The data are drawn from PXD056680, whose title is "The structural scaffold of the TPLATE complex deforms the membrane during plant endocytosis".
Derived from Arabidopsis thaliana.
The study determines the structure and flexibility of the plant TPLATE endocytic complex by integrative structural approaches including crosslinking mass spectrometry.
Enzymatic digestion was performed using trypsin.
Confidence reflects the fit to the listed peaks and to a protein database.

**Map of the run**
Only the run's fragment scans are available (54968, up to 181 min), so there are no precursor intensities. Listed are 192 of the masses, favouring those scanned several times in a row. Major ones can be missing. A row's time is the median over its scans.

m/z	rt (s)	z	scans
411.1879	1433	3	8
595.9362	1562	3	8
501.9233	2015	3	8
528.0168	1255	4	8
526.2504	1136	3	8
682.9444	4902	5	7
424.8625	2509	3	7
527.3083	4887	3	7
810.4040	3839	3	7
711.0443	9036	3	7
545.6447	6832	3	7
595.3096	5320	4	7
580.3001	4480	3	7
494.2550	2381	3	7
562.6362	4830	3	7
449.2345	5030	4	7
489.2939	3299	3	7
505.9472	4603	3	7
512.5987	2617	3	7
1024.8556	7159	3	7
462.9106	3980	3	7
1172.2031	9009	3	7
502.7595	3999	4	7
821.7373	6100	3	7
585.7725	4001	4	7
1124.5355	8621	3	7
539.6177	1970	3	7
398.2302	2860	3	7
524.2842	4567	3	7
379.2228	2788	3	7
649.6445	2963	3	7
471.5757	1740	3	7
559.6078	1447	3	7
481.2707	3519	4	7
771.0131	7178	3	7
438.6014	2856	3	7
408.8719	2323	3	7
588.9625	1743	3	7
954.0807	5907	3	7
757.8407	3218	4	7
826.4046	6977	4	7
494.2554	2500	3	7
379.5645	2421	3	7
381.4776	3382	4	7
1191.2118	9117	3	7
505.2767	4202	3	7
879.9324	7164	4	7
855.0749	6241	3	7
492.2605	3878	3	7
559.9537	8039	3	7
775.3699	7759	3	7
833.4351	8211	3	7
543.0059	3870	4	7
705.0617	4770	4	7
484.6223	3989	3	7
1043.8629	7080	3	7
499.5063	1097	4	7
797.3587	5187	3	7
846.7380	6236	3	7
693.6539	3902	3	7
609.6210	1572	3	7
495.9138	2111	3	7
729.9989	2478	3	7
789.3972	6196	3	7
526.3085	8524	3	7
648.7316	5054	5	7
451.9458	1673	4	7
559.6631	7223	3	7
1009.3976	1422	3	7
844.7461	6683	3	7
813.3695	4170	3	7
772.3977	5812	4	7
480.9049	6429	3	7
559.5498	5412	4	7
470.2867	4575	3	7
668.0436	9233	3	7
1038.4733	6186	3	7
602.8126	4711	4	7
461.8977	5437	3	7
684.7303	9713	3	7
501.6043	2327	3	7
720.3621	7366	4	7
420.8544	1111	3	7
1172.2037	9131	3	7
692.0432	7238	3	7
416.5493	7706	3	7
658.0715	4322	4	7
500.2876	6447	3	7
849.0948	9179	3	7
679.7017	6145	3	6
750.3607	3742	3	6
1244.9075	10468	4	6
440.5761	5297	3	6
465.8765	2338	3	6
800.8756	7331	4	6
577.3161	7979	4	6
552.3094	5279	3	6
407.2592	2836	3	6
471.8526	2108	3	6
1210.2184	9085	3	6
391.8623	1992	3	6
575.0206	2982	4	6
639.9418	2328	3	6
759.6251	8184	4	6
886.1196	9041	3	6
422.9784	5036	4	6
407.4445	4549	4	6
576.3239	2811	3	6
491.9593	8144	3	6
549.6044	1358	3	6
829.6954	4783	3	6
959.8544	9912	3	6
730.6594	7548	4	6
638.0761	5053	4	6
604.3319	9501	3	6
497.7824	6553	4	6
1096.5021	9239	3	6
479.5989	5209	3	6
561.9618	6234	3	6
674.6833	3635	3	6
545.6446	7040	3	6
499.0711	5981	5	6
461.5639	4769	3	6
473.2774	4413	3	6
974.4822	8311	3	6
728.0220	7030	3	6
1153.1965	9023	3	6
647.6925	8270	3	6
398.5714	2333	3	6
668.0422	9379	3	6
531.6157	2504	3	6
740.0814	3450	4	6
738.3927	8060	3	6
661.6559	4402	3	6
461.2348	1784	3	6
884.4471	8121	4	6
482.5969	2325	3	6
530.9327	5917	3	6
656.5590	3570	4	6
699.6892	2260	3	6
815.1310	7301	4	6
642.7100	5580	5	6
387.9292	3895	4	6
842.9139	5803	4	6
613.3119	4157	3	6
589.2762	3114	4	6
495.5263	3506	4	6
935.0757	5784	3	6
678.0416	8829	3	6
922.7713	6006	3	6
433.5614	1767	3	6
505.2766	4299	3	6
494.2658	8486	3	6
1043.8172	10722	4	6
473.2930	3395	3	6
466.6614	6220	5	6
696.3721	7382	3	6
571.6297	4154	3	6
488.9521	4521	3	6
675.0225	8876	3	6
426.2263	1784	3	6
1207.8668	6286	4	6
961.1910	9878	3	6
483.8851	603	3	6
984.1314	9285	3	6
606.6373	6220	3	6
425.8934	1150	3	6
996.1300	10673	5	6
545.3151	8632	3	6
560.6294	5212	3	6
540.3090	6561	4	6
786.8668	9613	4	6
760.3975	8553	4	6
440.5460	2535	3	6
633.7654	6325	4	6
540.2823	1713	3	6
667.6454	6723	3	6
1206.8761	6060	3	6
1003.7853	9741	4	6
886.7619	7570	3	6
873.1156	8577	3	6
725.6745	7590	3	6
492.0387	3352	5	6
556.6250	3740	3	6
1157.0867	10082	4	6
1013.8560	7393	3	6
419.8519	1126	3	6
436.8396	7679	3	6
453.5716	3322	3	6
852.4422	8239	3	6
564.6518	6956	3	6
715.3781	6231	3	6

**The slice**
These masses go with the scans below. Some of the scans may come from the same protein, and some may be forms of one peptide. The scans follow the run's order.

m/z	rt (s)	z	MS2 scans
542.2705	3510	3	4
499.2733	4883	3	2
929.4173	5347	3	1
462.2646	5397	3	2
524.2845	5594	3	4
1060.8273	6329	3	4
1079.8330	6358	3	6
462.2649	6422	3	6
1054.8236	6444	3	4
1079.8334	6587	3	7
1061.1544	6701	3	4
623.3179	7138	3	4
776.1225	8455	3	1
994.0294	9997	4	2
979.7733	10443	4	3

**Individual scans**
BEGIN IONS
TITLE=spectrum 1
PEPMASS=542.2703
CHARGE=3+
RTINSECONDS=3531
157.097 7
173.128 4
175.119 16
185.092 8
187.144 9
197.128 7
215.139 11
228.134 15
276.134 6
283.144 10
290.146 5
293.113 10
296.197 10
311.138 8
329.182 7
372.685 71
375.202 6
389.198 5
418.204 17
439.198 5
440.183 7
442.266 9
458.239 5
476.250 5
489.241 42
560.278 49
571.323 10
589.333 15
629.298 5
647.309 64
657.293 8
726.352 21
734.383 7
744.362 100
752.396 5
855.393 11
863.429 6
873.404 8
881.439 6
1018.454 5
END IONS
What each peak is: 175.119 is y(1) +R, 290.146 is y(2) +D, 418.204 is y(3) +Q, 489.241 is y(4) +A, 560.278 is y(5) +A, 647.309 is y(6) +S, 744.362 is y(7) +P, 372.685 is y(7)++, 873.404 is y(8) +E, 215.139 is b(2) +LT, 442.266 is b(4) +VQ, 589.333 is b(5) +F, 752.396 is b(6) +Y, 881.439 is b(7) +E, 629.298 is y(6)-H2O, 726.352 is y(7)-H2O, 855.393 is y(8)-H2O, 1018.454 is y(9)-H2O, 197.128 is b(2)-H2O, 296.197 is b(3)-H2O, 571.323 is b(5)-H2O, 734.383 is b(6)-H2O, 863.429 is b(7)-H2O, 187.144 is a(2), 157.097 is internal-PS-CO, 185.092 is internal-PS, 228.134 is internal-VQ, 276.134 is internal-QF, 283.144 is internal-FY-CO, 293.113 is internal-YE, 311.138 is internal-FY, 329.182 is internal-TVQ, 375.202 is internal-VQF, 439.198 is internal-QFY, 440.183 is internal-FYE, 476.250 is internal-TVQF
Top hit: LTVQFYEPSAAQDR (0.99)
From: Protein TPLATE (TPLATE, F4J8D3)

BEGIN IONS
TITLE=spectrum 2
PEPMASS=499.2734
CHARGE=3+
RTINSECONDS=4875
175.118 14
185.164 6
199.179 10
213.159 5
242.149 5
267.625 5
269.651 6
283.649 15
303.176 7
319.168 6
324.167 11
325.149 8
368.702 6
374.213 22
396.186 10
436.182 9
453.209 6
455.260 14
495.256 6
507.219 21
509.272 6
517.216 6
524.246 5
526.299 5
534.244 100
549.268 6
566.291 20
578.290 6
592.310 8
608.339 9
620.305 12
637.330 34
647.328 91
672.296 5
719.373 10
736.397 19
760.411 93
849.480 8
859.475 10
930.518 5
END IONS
What each peak is: 175.118 is y(1) +R, 303.176 is y(2) +Q, 374.213 is y(3) +A, 534.244 is y(4) +C(cam), 267.625 is y(4)++, 647.328 is y(5) +L, 324.167 is y(5)++, 760.411 is y(6) +L, 859.475 is y(7) +V, 930.518 is y(8) +A, 242.149 is b(2) +LQ, 566.291 is b(5) +D(-h2o)VQ, 637.330 is b(6) +A, 736.397 is b(7) +V, 849.480 is b(8) +L, 517.216 is y(4)-NH3, 549.268 is b(5)-NH3, 620.305 is b(6)-NH3, 719.373 is b(7)-NH3, 185.164 is internal-VL-CO, 213.159 is internal-VL, 325.149 is internal-QD(-h2o)V, 396.186 is internal-D(-h2o)VQA, 453.209 is internal-QD(-h2o)VQ
Top hit: LQD(-h2o)VQAVLLC(cam)AQR (0.85)
From: Protein TPLATE (TPLATE, F4J8D3)

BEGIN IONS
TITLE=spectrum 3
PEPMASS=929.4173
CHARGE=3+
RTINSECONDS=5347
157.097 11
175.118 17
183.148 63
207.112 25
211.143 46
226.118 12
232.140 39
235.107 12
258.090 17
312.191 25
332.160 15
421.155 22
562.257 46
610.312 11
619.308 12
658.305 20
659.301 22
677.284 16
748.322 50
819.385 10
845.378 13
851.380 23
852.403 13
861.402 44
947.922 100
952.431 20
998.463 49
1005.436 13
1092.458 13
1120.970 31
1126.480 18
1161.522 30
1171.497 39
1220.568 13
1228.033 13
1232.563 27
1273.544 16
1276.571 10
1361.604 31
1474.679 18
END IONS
What each peak is: 175.118 is y(1) +R, 232.140 is y(2) +G, 562.257 is y(5) +TND, 677.284 is y(6) +D, 748.322 is y(7) +A, 861.402 is y(8) +L, 998.463 is y(9) +H, 1161.522 is y(10) +Y, 1232.563 is y(11) +A, 1361.604 is y(12) +E, 1474.679 is y(13) +I, 819.385 is y(14)++ +Y, 947.922 is y(16)++ +PC(cam), 1005.436 is y(17)++ +D, 1092.458 is y(19)++ +SS, 1120.970 is y(20)++ +G, 1171.497 is y(21)++ +T, 1228.033 is y(22)++ +L, 1276.571 is y(23)++ +P, 851.380 is y(23)+++, 235.107 is b(2) +AY, 332.160 is b(3) +P, 207.112 is a(2), 183.148 is internal-PL-CO, 211.143 is internal-PL, 258.090 is internal-PC(cam), 312.191 is internal-PLT, 421.155 is internal-PC(cam)Y
Top hit: AYPLTGSSDPC(cam)YIEAYHLADTNDGR (0.99)
From: Protein TPLATE (TPLATE, F4J8D3)

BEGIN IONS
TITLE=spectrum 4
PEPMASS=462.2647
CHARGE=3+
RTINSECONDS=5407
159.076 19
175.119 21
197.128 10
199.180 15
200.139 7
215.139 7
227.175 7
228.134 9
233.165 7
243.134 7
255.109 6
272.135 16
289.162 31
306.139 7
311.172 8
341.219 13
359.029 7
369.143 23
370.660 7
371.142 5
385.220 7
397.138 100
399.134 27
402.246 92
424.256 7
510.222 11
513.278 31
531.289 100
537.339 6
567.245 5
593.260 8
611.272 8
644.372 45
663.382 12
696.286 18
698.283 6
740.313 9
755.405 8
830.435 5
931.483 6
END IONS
What each peak is: 175.119 is y(1) +R, 289.162 is y(2) +N, 402.246 is y(3) +L, 531.289 is y(4) +E, 644.372 is y(5) +L, 830.435 is y(6) +E(cam), 931.483 is y(7) +T, 227.175 is b(2) +II, 341.219 is b(3) +N, 272.135 is y(2)-NH3, 385.220 is y(3)-NH3, 513.278 is y(4)-H2O, 537.339 is b(5)-H2O, 199.180 is a(2), 197.128 is internal-LT-H2O, 200.139 is internal-IN-CO, 215.139 is internal-LT, 228.134 is internal-IN, 243.134 is internal-LE
Top hit: IINLTE(cam)LELNR (0.90)
From: Protein TPLATE (TPLATE, F4J8D3)

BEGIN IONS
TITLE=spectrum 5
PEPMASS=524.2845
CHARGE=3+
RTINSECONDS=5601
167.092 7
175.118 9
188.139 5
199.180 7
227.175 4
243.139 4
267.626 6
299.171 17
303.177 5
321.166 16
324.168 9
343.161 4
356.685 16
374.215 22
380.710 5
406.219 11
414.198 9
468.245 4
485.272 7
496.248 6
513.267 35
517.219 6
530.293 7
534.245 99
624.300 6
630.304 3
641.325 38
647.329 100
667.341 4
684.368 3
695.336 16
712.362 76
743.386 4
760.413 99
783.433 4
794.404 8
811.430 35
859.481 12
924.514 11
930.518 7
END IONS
Against scan 2, this peptide measures about 75.03 Da heavier. Shared peaks include that scan's y(3), y(4), y(4)++, y(5), y(5)++, y(6), y(7) and y(8). Moved by the same mass: scan 2's b(5) to 641.325, b(6) to 712.362, b(7) to 811.430, b(8) to 924.514.
What each peak is: 175.118 is y(1) +R, 303.177 is y(2) +Q, 374.215 is y(3) +A, 534.245 is y(4) +C(cam), 267.626 is y(4)++, 647.329 is y(5) +L, 324.168 is y(5)++, 760.413 is y(6) +L, 380.710 is y(6)++, 859.481 is y(7) +V, 930.518 is y(8) +A, 299.171 is b(2) +(cam)-LQ, 414.198 is b(3) +D, 513.267 is b(4) +V, 641.325 is b(5) +Q, 712.362 is b(6) +A, 811.430 is b(7) +V, 924.514 is b(8) +L, 517.219 is y(4)-NH3, 630.304 is y(5)-NH3, 743.386 is y(6)-NH3, 624.300 is b(5)-NH3, 695.336 is b(6)-NH3, 794.404 is b(7)-NH3, 485.272 is a(4), 684.368 is a(6), 783.433 is a(7), 199.180 is internal-LL-CO, 227.175 is internal-LL, 343.161 is internal-QDV
Top hit: (cam)-LQDVQAVLLC(cam)AQR (0.55)
From: Protein TPLATE (TPLATE, F4J8D3), if the peptide is right

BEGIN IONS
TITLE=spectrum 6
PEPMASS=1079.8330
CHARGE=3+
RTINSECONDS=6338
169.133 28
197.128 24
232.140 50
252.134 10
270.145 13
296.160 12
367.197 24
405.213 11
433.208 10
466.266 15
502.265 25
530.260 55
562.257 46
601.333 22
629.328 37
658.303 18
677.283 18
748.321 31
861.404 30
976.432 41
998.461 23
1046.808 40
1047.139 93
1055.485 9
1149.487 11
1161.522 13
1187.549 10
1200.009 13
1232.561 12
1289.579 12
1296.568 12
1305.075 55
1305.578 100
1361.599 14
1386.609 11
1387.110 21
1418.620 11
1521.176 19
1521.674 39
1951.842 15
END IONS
Relative to scan 3, this peptide measures about 451.25 Da heavier. The peaks in common include that scan's y(2), y(5), y(6), y(7), y(8), y(9), y(10) and y(11).
What each peak is: 232.140 is y(2) +GR, 562.257 is y(5) +TND, 677.283 is y(6) +D, 748.321 is y(7) +A, 861.404 is y(8) +L, 998.461 is y(9) +H, 1161.522 is y(10) +Y, 1232.561 is y(11) +A, 1418.620 is y(12) +E(cam), 1951.842 is y(16), 976.432 is y(16)++, 1149.487 is y(20)++, 1200.009 is y(21)++ +T, 1305.075 is y(23)++ +PL, 1386.609 is y(24)++ +Y, 1521.176 is y(27)++ +PTA, 1046.808 is y(28)+++ +P, 197.128 is b(2) +VP, 466.266 is b(5) +PTA, 629.328 is b(6) +Y, 1296.568 is y(23)-NH3++, 169.133 is a(2), 601.333 is a(6), 252.134 is internal-PTA-H2O, 270.145 is internal-PTA, 296.160 is internal-PPT, 367.197 is internal-PPTA, 433.208 is internal-PTAY, 530.260 is internal-PPTAY, 1047.139 is y(28)+++ 13C, 1305.578 is y(23)++ 13C, 1387.110 is y(24)++ 13C, 1521.674 is y(27)++ 13C
Top hit: VPPTAYPLTGSSDPC(cam)YIE(cam)AYHLADTNDGR (0.65)
From: Protein TPLATE (TPLATE, F4J8D3), if the peptide is right

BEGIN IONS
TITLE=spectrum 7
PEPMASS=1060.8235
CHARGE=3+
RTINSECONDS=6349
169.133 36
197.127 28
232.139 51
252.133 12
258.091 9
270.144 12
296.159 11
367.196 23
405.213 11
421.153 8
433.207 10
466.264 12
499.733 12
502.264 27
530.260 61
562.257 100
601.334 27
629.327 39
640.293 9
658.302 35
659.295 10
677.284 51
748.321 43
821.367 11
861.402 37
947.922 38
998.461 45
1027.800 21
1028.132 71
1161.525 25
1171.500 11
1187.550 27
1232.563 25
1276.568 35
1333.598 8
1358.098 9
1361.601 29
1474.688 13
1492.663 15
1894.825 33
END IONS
Against scan 3, the neutral mass is about 394.22 Da heavier. Recurring here: that scan's y(9), y(10), y(11), y(12), y(13), y(16)++, y(21)++ and y(23)++. Shifted by that mass: that scan's b(2) to 629.327 (b(6) here).
What each peak is: 232.139 is y(2) +GR, 562.257 is y(5) +TND, 677.284 is y(6) +D, 748.321 is y(7) +A, 861.402 is y(8) +L, 998.461 is y(9) +H, 499.733 is y(9)++, 1161.525 is y(10) +Y, 1232.563 is y(11) +A, 1361.601 is y(12) +E, 1474.688 is y(13) +I, 1894.825 is y(16) +PC(cam)Y, 947.922 is y(16)++, 1171.500 is y(21)++, 1276.568 is y(23)++ +PL, 1358.098 is y(24)++ +Y, 1492.663 is y(27)++ +PTA, 1027.800 is y(28)+++ +P, 197.127 is b(2) +VP, 466.264 is b(5) +PTA, 629.327 is b(6) +Y, 169.133 is a(2), 601.334 is a(6), 252.133 is internal-PTA-H2O, 258.091 is internal-PC(cam), 270.144 is internal-PTA, 296.159 is internal-PPT, 367.196 is internal-PPTA, 421.153 is internal-PC(cam)Y, 433.207 is internal-PTAY, 530.260 is internal-PPTAY, 1028.132 is y(28)+++ 13C
Top hit: VPPTAYPLTGSSDPC(cam)YIEAYHLADTNDGR (0.99)
From: Protein TPLATE (TPLATE, F4J8D3)

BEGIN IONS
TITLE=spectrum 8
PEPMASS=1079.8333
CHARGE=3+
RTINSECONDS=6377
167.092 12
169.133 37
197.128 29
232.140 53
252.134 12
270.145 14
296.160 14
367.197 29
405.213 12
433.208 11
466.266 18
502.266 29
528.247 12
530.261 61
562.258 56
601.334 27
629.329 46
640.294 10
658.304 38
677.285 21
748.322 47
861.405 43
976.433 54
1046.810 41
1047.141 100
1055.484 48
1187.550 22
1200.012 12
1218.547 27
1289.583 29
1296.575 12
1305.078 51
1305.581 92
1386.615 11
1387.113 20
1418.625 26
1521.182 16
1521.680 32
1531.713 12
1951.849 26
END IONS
Compared with scan 7, the neutral mass is about 57.03 Da heavier. Shared peaks include that scan's b(2), b(5), b(6), y(2), y(5), y(6), y(7) and y(8). Moved by the same mass, divided by the ion's charge: that scan's y(9) to 1055.484, y(9)++ to 528.247, y(10) to 1218.547, y(11) to 1289.583, y(12) to 1418.625.
What each peak is: 232.140 is y(2) +GR, 562.258 is y(5) +TND, 677.285 is y(6) +D, 748.322 is y(7) +A, 861.405 is y(8) +L, 1055.484 is y(9) +H(cam), 528.247 is y(9)++, 1218.547 is y(10) +Y, 1289.583 is y(11) +A, 1418.625 is y(12) +E, 1531.713 is y(13) +I, 1951.849 is y(16) +PC(cam)Y, 976.433 is y(16)++, 1200.012 is y(21)++, 1305.078 is y(23)++ +PL, 1386.615 is y(24)++ +Y, 1521.182 is y(27)++ +PTA, 1046.810 is y(28)+++ +P, 197.128 is b(2) +VP, 466.266 is b(5) +PTA, 629.329 is b(6) +Y, 1296.575 is y(23)-NH3++, 169.133 is a(2), 601.334 is a(6), 252.134 is internal-PTA-H2O, 270.145 is internal-PTA, 296.160 is internal-PPT, 367.197 is internal-PPTA, 433.208 is internal-PTAY, 530.261 is internal-PPTAY, 1047.141 is y(28)+++ 13C, 1305.581 is y(23)++ 13C, 1387.113 is y(24)++ 13C, 1521.680 is y(27)++ 13C
Top hit: VPPTAYPLTGSSDPC(cam)YIEAYH(cam)LADTNDGR (0.90)
From: Protein TPLATE (TPLATE, F4J8D3)

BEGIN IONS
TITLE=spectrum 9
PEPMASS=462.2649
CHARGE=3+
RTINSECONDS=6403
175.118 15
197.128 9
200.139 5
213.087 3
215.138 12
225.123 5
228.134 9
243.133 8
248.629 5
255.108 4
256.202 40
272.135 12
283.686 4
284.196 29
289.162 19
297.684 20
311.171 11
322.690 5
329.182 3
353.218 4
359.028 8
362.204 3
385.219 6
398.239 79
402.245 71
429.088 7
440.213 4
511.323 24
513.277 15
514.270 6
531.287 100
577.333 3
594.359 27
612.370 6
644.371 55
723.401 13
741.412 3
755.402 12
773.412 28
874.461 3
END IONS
Same precursor as scan 4, but 17 min later. A modification may sit on another residue here, which would move the fragments between the two sites. Shared peaks include that scan's y(1), y(2), y(3), y(4) and y(5).
What each peak is: 175.118 is y(1) +R, 289.162 is y(2) +N, 402.245 is y(3) +L, 531.287 is y(4) +E, 644.371 is y(5) +L, 322.690 is y(5)++, 773.412 is y(6) +E, 874.461 is y(7) +T, 284.196 is b(2) +(cam)-II, 398.239 is b(3) +N, 511.323 is b(4) +L, 612.370 is b(5) +T, 741.412 is b(6) +E, 272.135 is y(2)-NH3, 385.219 is y(3)-NH3, 513.277 is y(4)-H2O, 755.402 is y(6)-H2O, 594.359 is b(5)-H2O, 723.401 is b(6)-H2O, 256.202 is a(2), 197.128 is internal-LT-H2O, 200.139 is internal-IN-CO, 215.138 is internal-LT, 225.123 is internal-EL-H2O, 228.134 is internal-IN, 243.133 is internal-EL, 311.171 is internal-NLT-H2O, 329.182 is internal-NLT
Top hit: (cam)-IINLTELELNR (0.75)
From: Protein TPLATE (TPLATE, F4J8D3), if the peptide is right

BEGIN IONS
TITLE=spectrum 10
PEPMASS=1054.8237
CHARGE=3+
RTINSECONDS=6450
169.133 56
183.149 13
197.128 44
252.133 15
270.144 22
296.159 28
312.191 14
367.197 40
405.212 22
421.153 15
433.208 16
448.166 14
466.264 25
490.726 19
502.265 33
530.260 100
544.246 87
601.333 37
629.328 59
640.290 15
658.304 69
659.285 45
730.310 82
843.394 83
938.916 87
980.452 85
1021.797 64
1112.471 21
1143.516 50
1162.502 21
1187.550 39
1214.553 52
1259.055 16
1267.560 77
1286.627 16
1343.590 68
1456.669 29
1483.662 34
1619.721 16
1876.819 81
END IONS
Relative to scan 7, this peptide measures about 18.00 Da lighter. Shared peaks include that scan's b(2), b(5) and b(6). Moved by the same mass, divided by the ion's charge: that scan's y(5) to 544.246, y(7) to 730.310, y(8) to 843.394, y(9) to 980.452, y(9)++ to 490.726.
What each peak is: 544.246 is y(5), 730.310 is y(7) +AD, 843.394 is y(8) +L, 980.452 is y(9) +H, 490.726 is y(9)++, 1143.516 is y(10) +Y, 1214.553 is y(11) +A, 1343.590 is y(12) +E, 1456.669 is y(13) +I, 1876.819 is y(16) +PC(cam)Y, 938.916 is y(16)++, 1162.502 is y(21)++, 1267.560 is y(23)++ +PL, 1483.662 is y(27)++, 1021.797 is y(28)+++ +P, 197.128 is b(2) +VP, 466.264 is b(5) +PTA, 629.328 is b(6) +Y, 1286.627 is b(13), 1259.055 is y(23)-NH3++, 169.133 is a(2), 601.333 is a(6), 252.133 is internal-PTA-H2O, 270.144 is internal-PTA, 296.159 is internal-PPT, 312.191 is internal-PLT, 367.197 is internal-PPTA, 421.153 is internal-PC(cam)Y, 433.208 is internal-PTAY, 530.260 is internal-PPTAY
Top hit: VPPTAYPLTGSSDPC(cam)YIEAYHLADTND(-h2o)GR (0.60); VPPTAYPLTGSSDPC(cam)YIEAYHLADT(-h2o)NDGR (0.25)
The fragments leave the site open.
From: Protein TPLATE (TPLATE, F4J8D3)

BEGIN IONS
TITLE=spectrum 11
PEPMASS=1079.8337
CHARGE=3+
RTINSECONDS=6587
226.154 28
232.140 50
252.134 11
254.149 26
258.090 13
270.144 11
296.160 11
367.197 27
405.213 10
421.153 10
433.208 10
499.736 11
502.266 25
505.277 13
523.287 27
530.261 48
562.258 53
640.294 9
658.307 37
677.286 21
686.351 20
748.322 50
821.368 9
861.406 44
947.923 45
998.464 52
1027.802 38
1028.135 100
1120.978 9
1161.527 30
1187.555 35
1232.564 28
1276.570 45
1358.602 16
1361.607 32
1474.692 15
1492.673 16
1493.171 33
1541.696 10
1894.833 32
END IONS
The same precursor as scan 8, but 4 min later. A modification may sit on another residue here, which would move the fragments between the two sites. The peaks in common include scan 8's y(2), y(5), y(6), y(7) and y(8).
What each peak is: 232.140 is y(2) +GR, 562.258 is y(5) +TND, 677.286 is y(6) +D, 748.322 is y(7) +A, 861.406 is y(8) +L, 998.464 is y(9) +H, 499.736 is y(9)++, 1161.527 is y(10) +Y, 1232.564 is y(11) +A, 1361.607 is y(12) +E, 1474.692 is y(13) +I, 1894.833 is y(16) +PC(cam)Y, 947.923 is y(16)++, 1120.978 is y(20)++, 1276.570 is y(23)++ +PLT, 1492.673 is y(27)++, 1027.802 is y(28)+++ +P, 254.149 is b(2) +(cam)-VP, 523.287 is b(5) +PTA, 686.351 is b(6) +Y, 505.277 is b(5)-H2O, 226.154 is a(2), 252.134 is internal-PTA-H2O, 258.090 is internal-PC(cam), 270.144 is internal-PTA, 296.160 is internal-PPT, 367.197 is internal-PPTA, 421.153 is internal-PC(cam)Y, 433.208 is internal-PTAY, 530.261 is internal-PPTAY, 1028.135 is y(28)+++ 13C, 1493.171 is y(27)++ 13C
Top hit: (cam)-VPPTAYPLTGSSDPC(cam)YIEAYHLADTNDGR (0.60)
From: Protein TPLATE (TPLATE, F4J8D3), if the peptide is right

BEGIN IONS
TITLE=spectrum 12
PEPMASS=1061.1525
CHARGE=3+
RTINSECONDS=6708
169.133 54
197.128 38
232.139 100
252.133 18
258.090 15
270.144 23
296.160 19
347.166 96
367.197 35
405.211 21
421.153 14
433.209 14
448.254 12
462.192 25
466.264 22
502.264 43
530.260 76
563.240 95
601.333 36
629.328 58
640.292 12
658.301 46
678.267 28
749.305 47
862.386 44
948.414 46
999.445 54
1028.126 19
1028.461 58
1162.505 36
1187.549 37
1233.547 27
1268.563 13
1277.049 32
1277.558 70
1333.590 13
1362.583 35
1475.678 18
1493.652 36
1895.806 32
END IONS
Against scan 7, this peptide measures about 0.99 Da heavier. Shared peaks include scan 7's b(2), b(5), b(6) and y(2). Moved by the same mass: that scan's y(5) to 563.240, y(6) to 678.267, y(7) to 749.305, y(8) to 862.386, y(9) to 999.445.
What each peak is: 232.139 is y(2) +GR, 347.166 is y(3) +D, 462.192 is y(4) +N(deam), 563.240 is y(5) +T, 678.267 is y(6) +D, 749.305 is y(7) +A, 862.386 is y(8) +L, 999.445 is y(9) +H, 1162.505 is y(10) +Y, 1233.547 is y(11) +A, 1362.583 is y(12) +E, 1475.678 is y(13) +I, 1895.806 is y(16) +PC(cam)Y, 948.414 is y(16)++, 1277.049 is y(23)++, 1028.126 is y(28)+++, 197.128 is b(2) +VP, 466.264 is b(5) +PTA, 629.328 is b(6) +Y, 448.254 is b(5)-H2O, 169.133 is a(2), 601.333 is a(6), 252.133 is internal-PTA-H2O, 258.090 is internal-PC(cam), 270.144 is internal-PTA, 296.160 is internal-PPT, 367.197 is internal-PPTA, 421.153 is internal-PC(cam)Y, 433.209 is internal-PTAY, 530.260 is internal-PPTAY, 1028.461 is y(28)+++ 13C, 1277.558 is y(23)++ 13C
Top hit: VPPTAYPLTGSSDPC(cam)YIEAYHLADTN(deam)DGR (0.99)
From: Protein TPLATE (TPLATE, F4J8D3)

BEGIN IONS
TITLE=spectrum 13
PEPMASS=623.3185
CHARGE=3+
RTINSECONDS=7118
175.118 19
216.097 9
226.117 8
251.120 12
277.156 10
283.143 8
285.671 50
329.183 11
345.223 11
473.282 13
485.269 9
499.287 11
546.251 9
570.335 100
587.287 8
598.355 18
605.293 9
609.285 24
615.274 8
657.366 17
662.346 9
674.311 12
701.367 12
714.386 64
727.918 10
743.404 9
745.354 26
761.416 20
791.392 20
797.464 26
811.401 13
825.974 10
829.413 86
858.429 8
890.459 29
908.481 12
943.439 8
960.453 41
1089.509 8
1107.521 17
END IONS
What each peak is: 175.118 is y(1) +R, 345.223 is y(3) +AV, 473.282 is y(4) +Q, 570.335 is y(5) +P, 285.671 is y(5)++, 657.366 is y(6) +S, 329.183 is y(6)++, 714.386 is y(7) +G, 829.413 is y(8) +D, 960.453 is y(9) +M, 1107.521 is y(10) +F, 485.269 is b(6), 598.355 is b(7) +L, 761.416 is b(8) +Y, 908.481 is b(9) +F, 277.156 is y(5)-NH3++, 811.401 is y(8)-H2O, 1089.509 is y(10)-H2O, 743.404 is b(8)-H2O, 216.097 is internal-SGA, 226.117 is internal-PQ
Top hit: VGLSGALYFMDGSPQAVR (0.99)
From: Protein TPLATE (TPLATE, F4J8D3)

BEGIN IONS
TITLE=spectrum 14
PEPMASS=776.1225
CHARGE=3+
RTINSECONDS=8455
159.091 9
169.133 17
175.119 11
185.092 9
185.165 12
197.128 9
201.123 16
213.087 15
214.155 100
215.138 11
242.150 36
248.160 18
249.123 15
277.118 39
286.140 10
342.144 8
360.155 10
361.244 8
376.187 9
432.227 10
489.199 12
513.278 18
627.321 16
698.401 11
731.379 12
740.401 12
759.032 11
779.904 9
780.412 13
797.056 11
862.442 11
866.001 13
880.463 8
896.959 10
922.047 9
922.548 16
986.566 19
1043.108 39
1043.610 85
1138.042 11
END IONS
What each peak is: 248.160 is y(2) +TK, 361.244 is y(3) +L, 922.047 is y(15)++, 986.566 is y(16)++ +E, 1043.108 is y(17)++ +L, 242.150 is b(2) +(cam)-AI, 214.155 is a(2), 159.091 is imm. W, 922.548 is y(15)++ 13C, 1043.610 is y(17)++ 13C
Top hit: (cam)-AILELWRPKPTELTLFLTK (0.30)
From: Protein TPLATE (TPLATE, F4J8D3), if the peptide is right

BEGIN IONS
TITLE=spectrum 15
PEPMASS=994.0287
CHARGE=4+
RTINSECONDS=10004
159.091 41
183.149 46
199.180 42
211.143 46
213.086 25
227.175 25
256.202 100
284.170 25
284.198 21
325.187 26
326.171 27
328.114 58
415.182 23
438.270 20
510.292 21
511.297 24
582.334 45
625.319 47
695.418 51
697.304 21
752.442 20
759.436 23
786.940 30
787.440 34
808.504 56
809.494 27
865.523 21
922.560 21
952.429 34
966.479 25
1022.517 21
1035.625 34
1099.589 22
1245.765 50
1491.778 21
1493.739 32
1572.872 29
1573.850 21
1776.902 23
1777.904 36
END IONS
What each peak is: 284.170 is y(2) +HK, 511.297 is y(4) +NI, 582.334 is y(5) +A, 695.418 is y(6) +I, 808.504 is y(7) +I, 1035.625 is y(9) +NI, 1245.765 is y(11) +PL, 1572.872 is y(14) +PDD, 786.940 is y(14)++, 625.319 is y(17)+++ +ADD, 227.175 is b(2) +LI, 1491.778 is b(12), 1776.902 is b(15) +GLD, 199.180 is a(2), 183.149 is internal-PL-CO, 211.143 is internal-PL, 213.086 is internal-DP, 325.187 is internal-PLN, 326.171 is internal-LDP, 328.114 is internal-DDP, 415.182 is internal-DLEG, 438.270 is internal-PLNI, 510.292 is internal-PLLAD, 159.091 is imm. W, 787.440 is y(14)++ 13C, 1777.904 is b(15) 13C
Top hit: LIWTIAEH(cam)IDLEGLDPLLADDPDDPLNIIIANIHK (0.20); LIWTIAE(cam)HIDLEGLDPLLADDPDDPLNIIIANIHK (0.05)
The fragments leave the site open.
From: Protein TPLATE (TPLATE, F4J8D3), if the peptide is right

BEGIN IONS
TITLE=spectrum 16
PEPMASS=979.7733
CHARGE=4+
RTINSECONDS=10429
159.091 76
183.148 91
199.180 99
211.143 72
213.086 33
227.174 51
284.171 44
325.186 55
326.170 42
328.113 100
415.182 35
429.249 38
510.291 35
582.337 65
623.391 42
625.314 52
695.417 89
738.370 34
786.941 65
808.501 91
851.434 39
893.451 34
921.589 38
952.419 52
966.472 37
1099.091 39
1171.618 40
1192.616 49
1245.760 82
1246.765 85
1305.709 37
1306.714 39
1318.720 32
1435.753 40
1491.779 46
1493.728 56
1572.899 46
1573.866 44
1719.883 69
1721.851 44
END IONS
What each peak is: 284.171 is y(2) +HK, 582.337 is y(5) +ANI, 695.417 is y(6) +I, 808.501 is y(7) +I, 921.589 is y(8) +I, 1245.760 is y(11) +PLN, 623.391 is y(11)++, 1572.899 is y(14) +PDD, 786.941 is y(14)++, 1099.091 is y(20)++, 227.174 is b(2) +LI, 1192.616 is b(10), 1305.709 is b(11) +L, 1491.779 is b(13) +EG, 1719.883 is b(15) +LD, 893.451 is y(16)-NH3++, 851.434 is b(15)-H2O++, 199.180 is a(2), 183.148 is internal-PL-CO, 211.143 is internal-PL, 213.086 is internal-DP, 325.186 is internal-PLN, 326.170 is internal-LDP, 328.113 is internal-DDP, 415.182 is internal-DLEG, 510.291 is internal-PLLAD, 625.314 is internal-PLLADD, 159.091 is imm. W, 1246.765 is y(11) 13C, 1306.714 is b(11) 13C
Top hit: LIWTIAEHIDLEGLDPLLADDPDDPLNIIIANIHK (0.90)
From: Protein TPLATE (TPLATE, F4J8D3)

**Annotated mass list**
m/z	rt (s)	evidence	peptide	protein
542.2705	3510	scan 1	LTVQFYEPSAAQDR	TPLATE
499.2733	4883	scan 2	LQD(-h2o)VQAVLLC(cam)AQR	TPLATE
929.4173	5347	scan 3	AYPLTGSSDPC(cam)YIEAYHLADTNDGR	TPLATE
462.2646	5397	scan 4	IINLTE(cam)LELNR	TPLATE
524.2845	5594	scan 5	(cam)-LQDVQAVLLC(cam)AQR (uncertain)	TPLATE, if the peptide is right
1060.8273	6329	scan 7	VPPTAYPLTGSSDPC(cam)YIEAYHLADTNDGR	TPLATE
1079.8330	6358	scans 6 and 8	VPPTAYPLTGSSDPC(cam)YIEAYH(cam)LADTNDGR	TPLATE
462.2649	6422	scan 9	(cam)-IINLTELELNR (uncertain)	TPLATE, if the peptide is right
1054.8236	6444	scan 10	VPPTAYPLTGSSDPC(cam)YIEAYHLADTND(-h2o)GR (site uncertain)	TPLATE
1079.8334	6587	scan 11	(cam)-VPPTAYPLTGSSDPC(cam)YIEAYHLADTNDGR (uncertain)	TPLATE, if the peptide is right
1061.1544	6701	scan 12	VPPTAYPLTGSSDPC(cam)YIEAYHLADTN(deam)DGR	TPLATE
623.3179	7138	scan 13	VGLSGALYFMDGSPQAVR	TPLATE
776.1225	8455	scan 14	(cam)-AILELWRPKPTELTLFLTK (only a guess)	TPLATE, if the peptide is right
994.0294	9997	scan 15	LIWTIAEH(cam)IDLEGLDPLLADDPDDPLNIIIANIHK (only a guess)	TPLATE, if the peptide is right
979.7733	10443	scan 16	LIWTIAEHIDLEGLDPLLADDPDDPLNIIIANIHK	TPLATE

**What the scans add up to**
- Scans 1, 2, 3, 4, 7, 8, 10, 12, 13 and 16: 7 peptides of Protein TPLATE (TPLATE, F4J8D3). These scans cover residues 587-621, 636-648, 716-729, 765-793, 800-810 and 815-832 of its 1176 residues. Scans 5, 6, 9, 11, 14 and 15 may belong here too.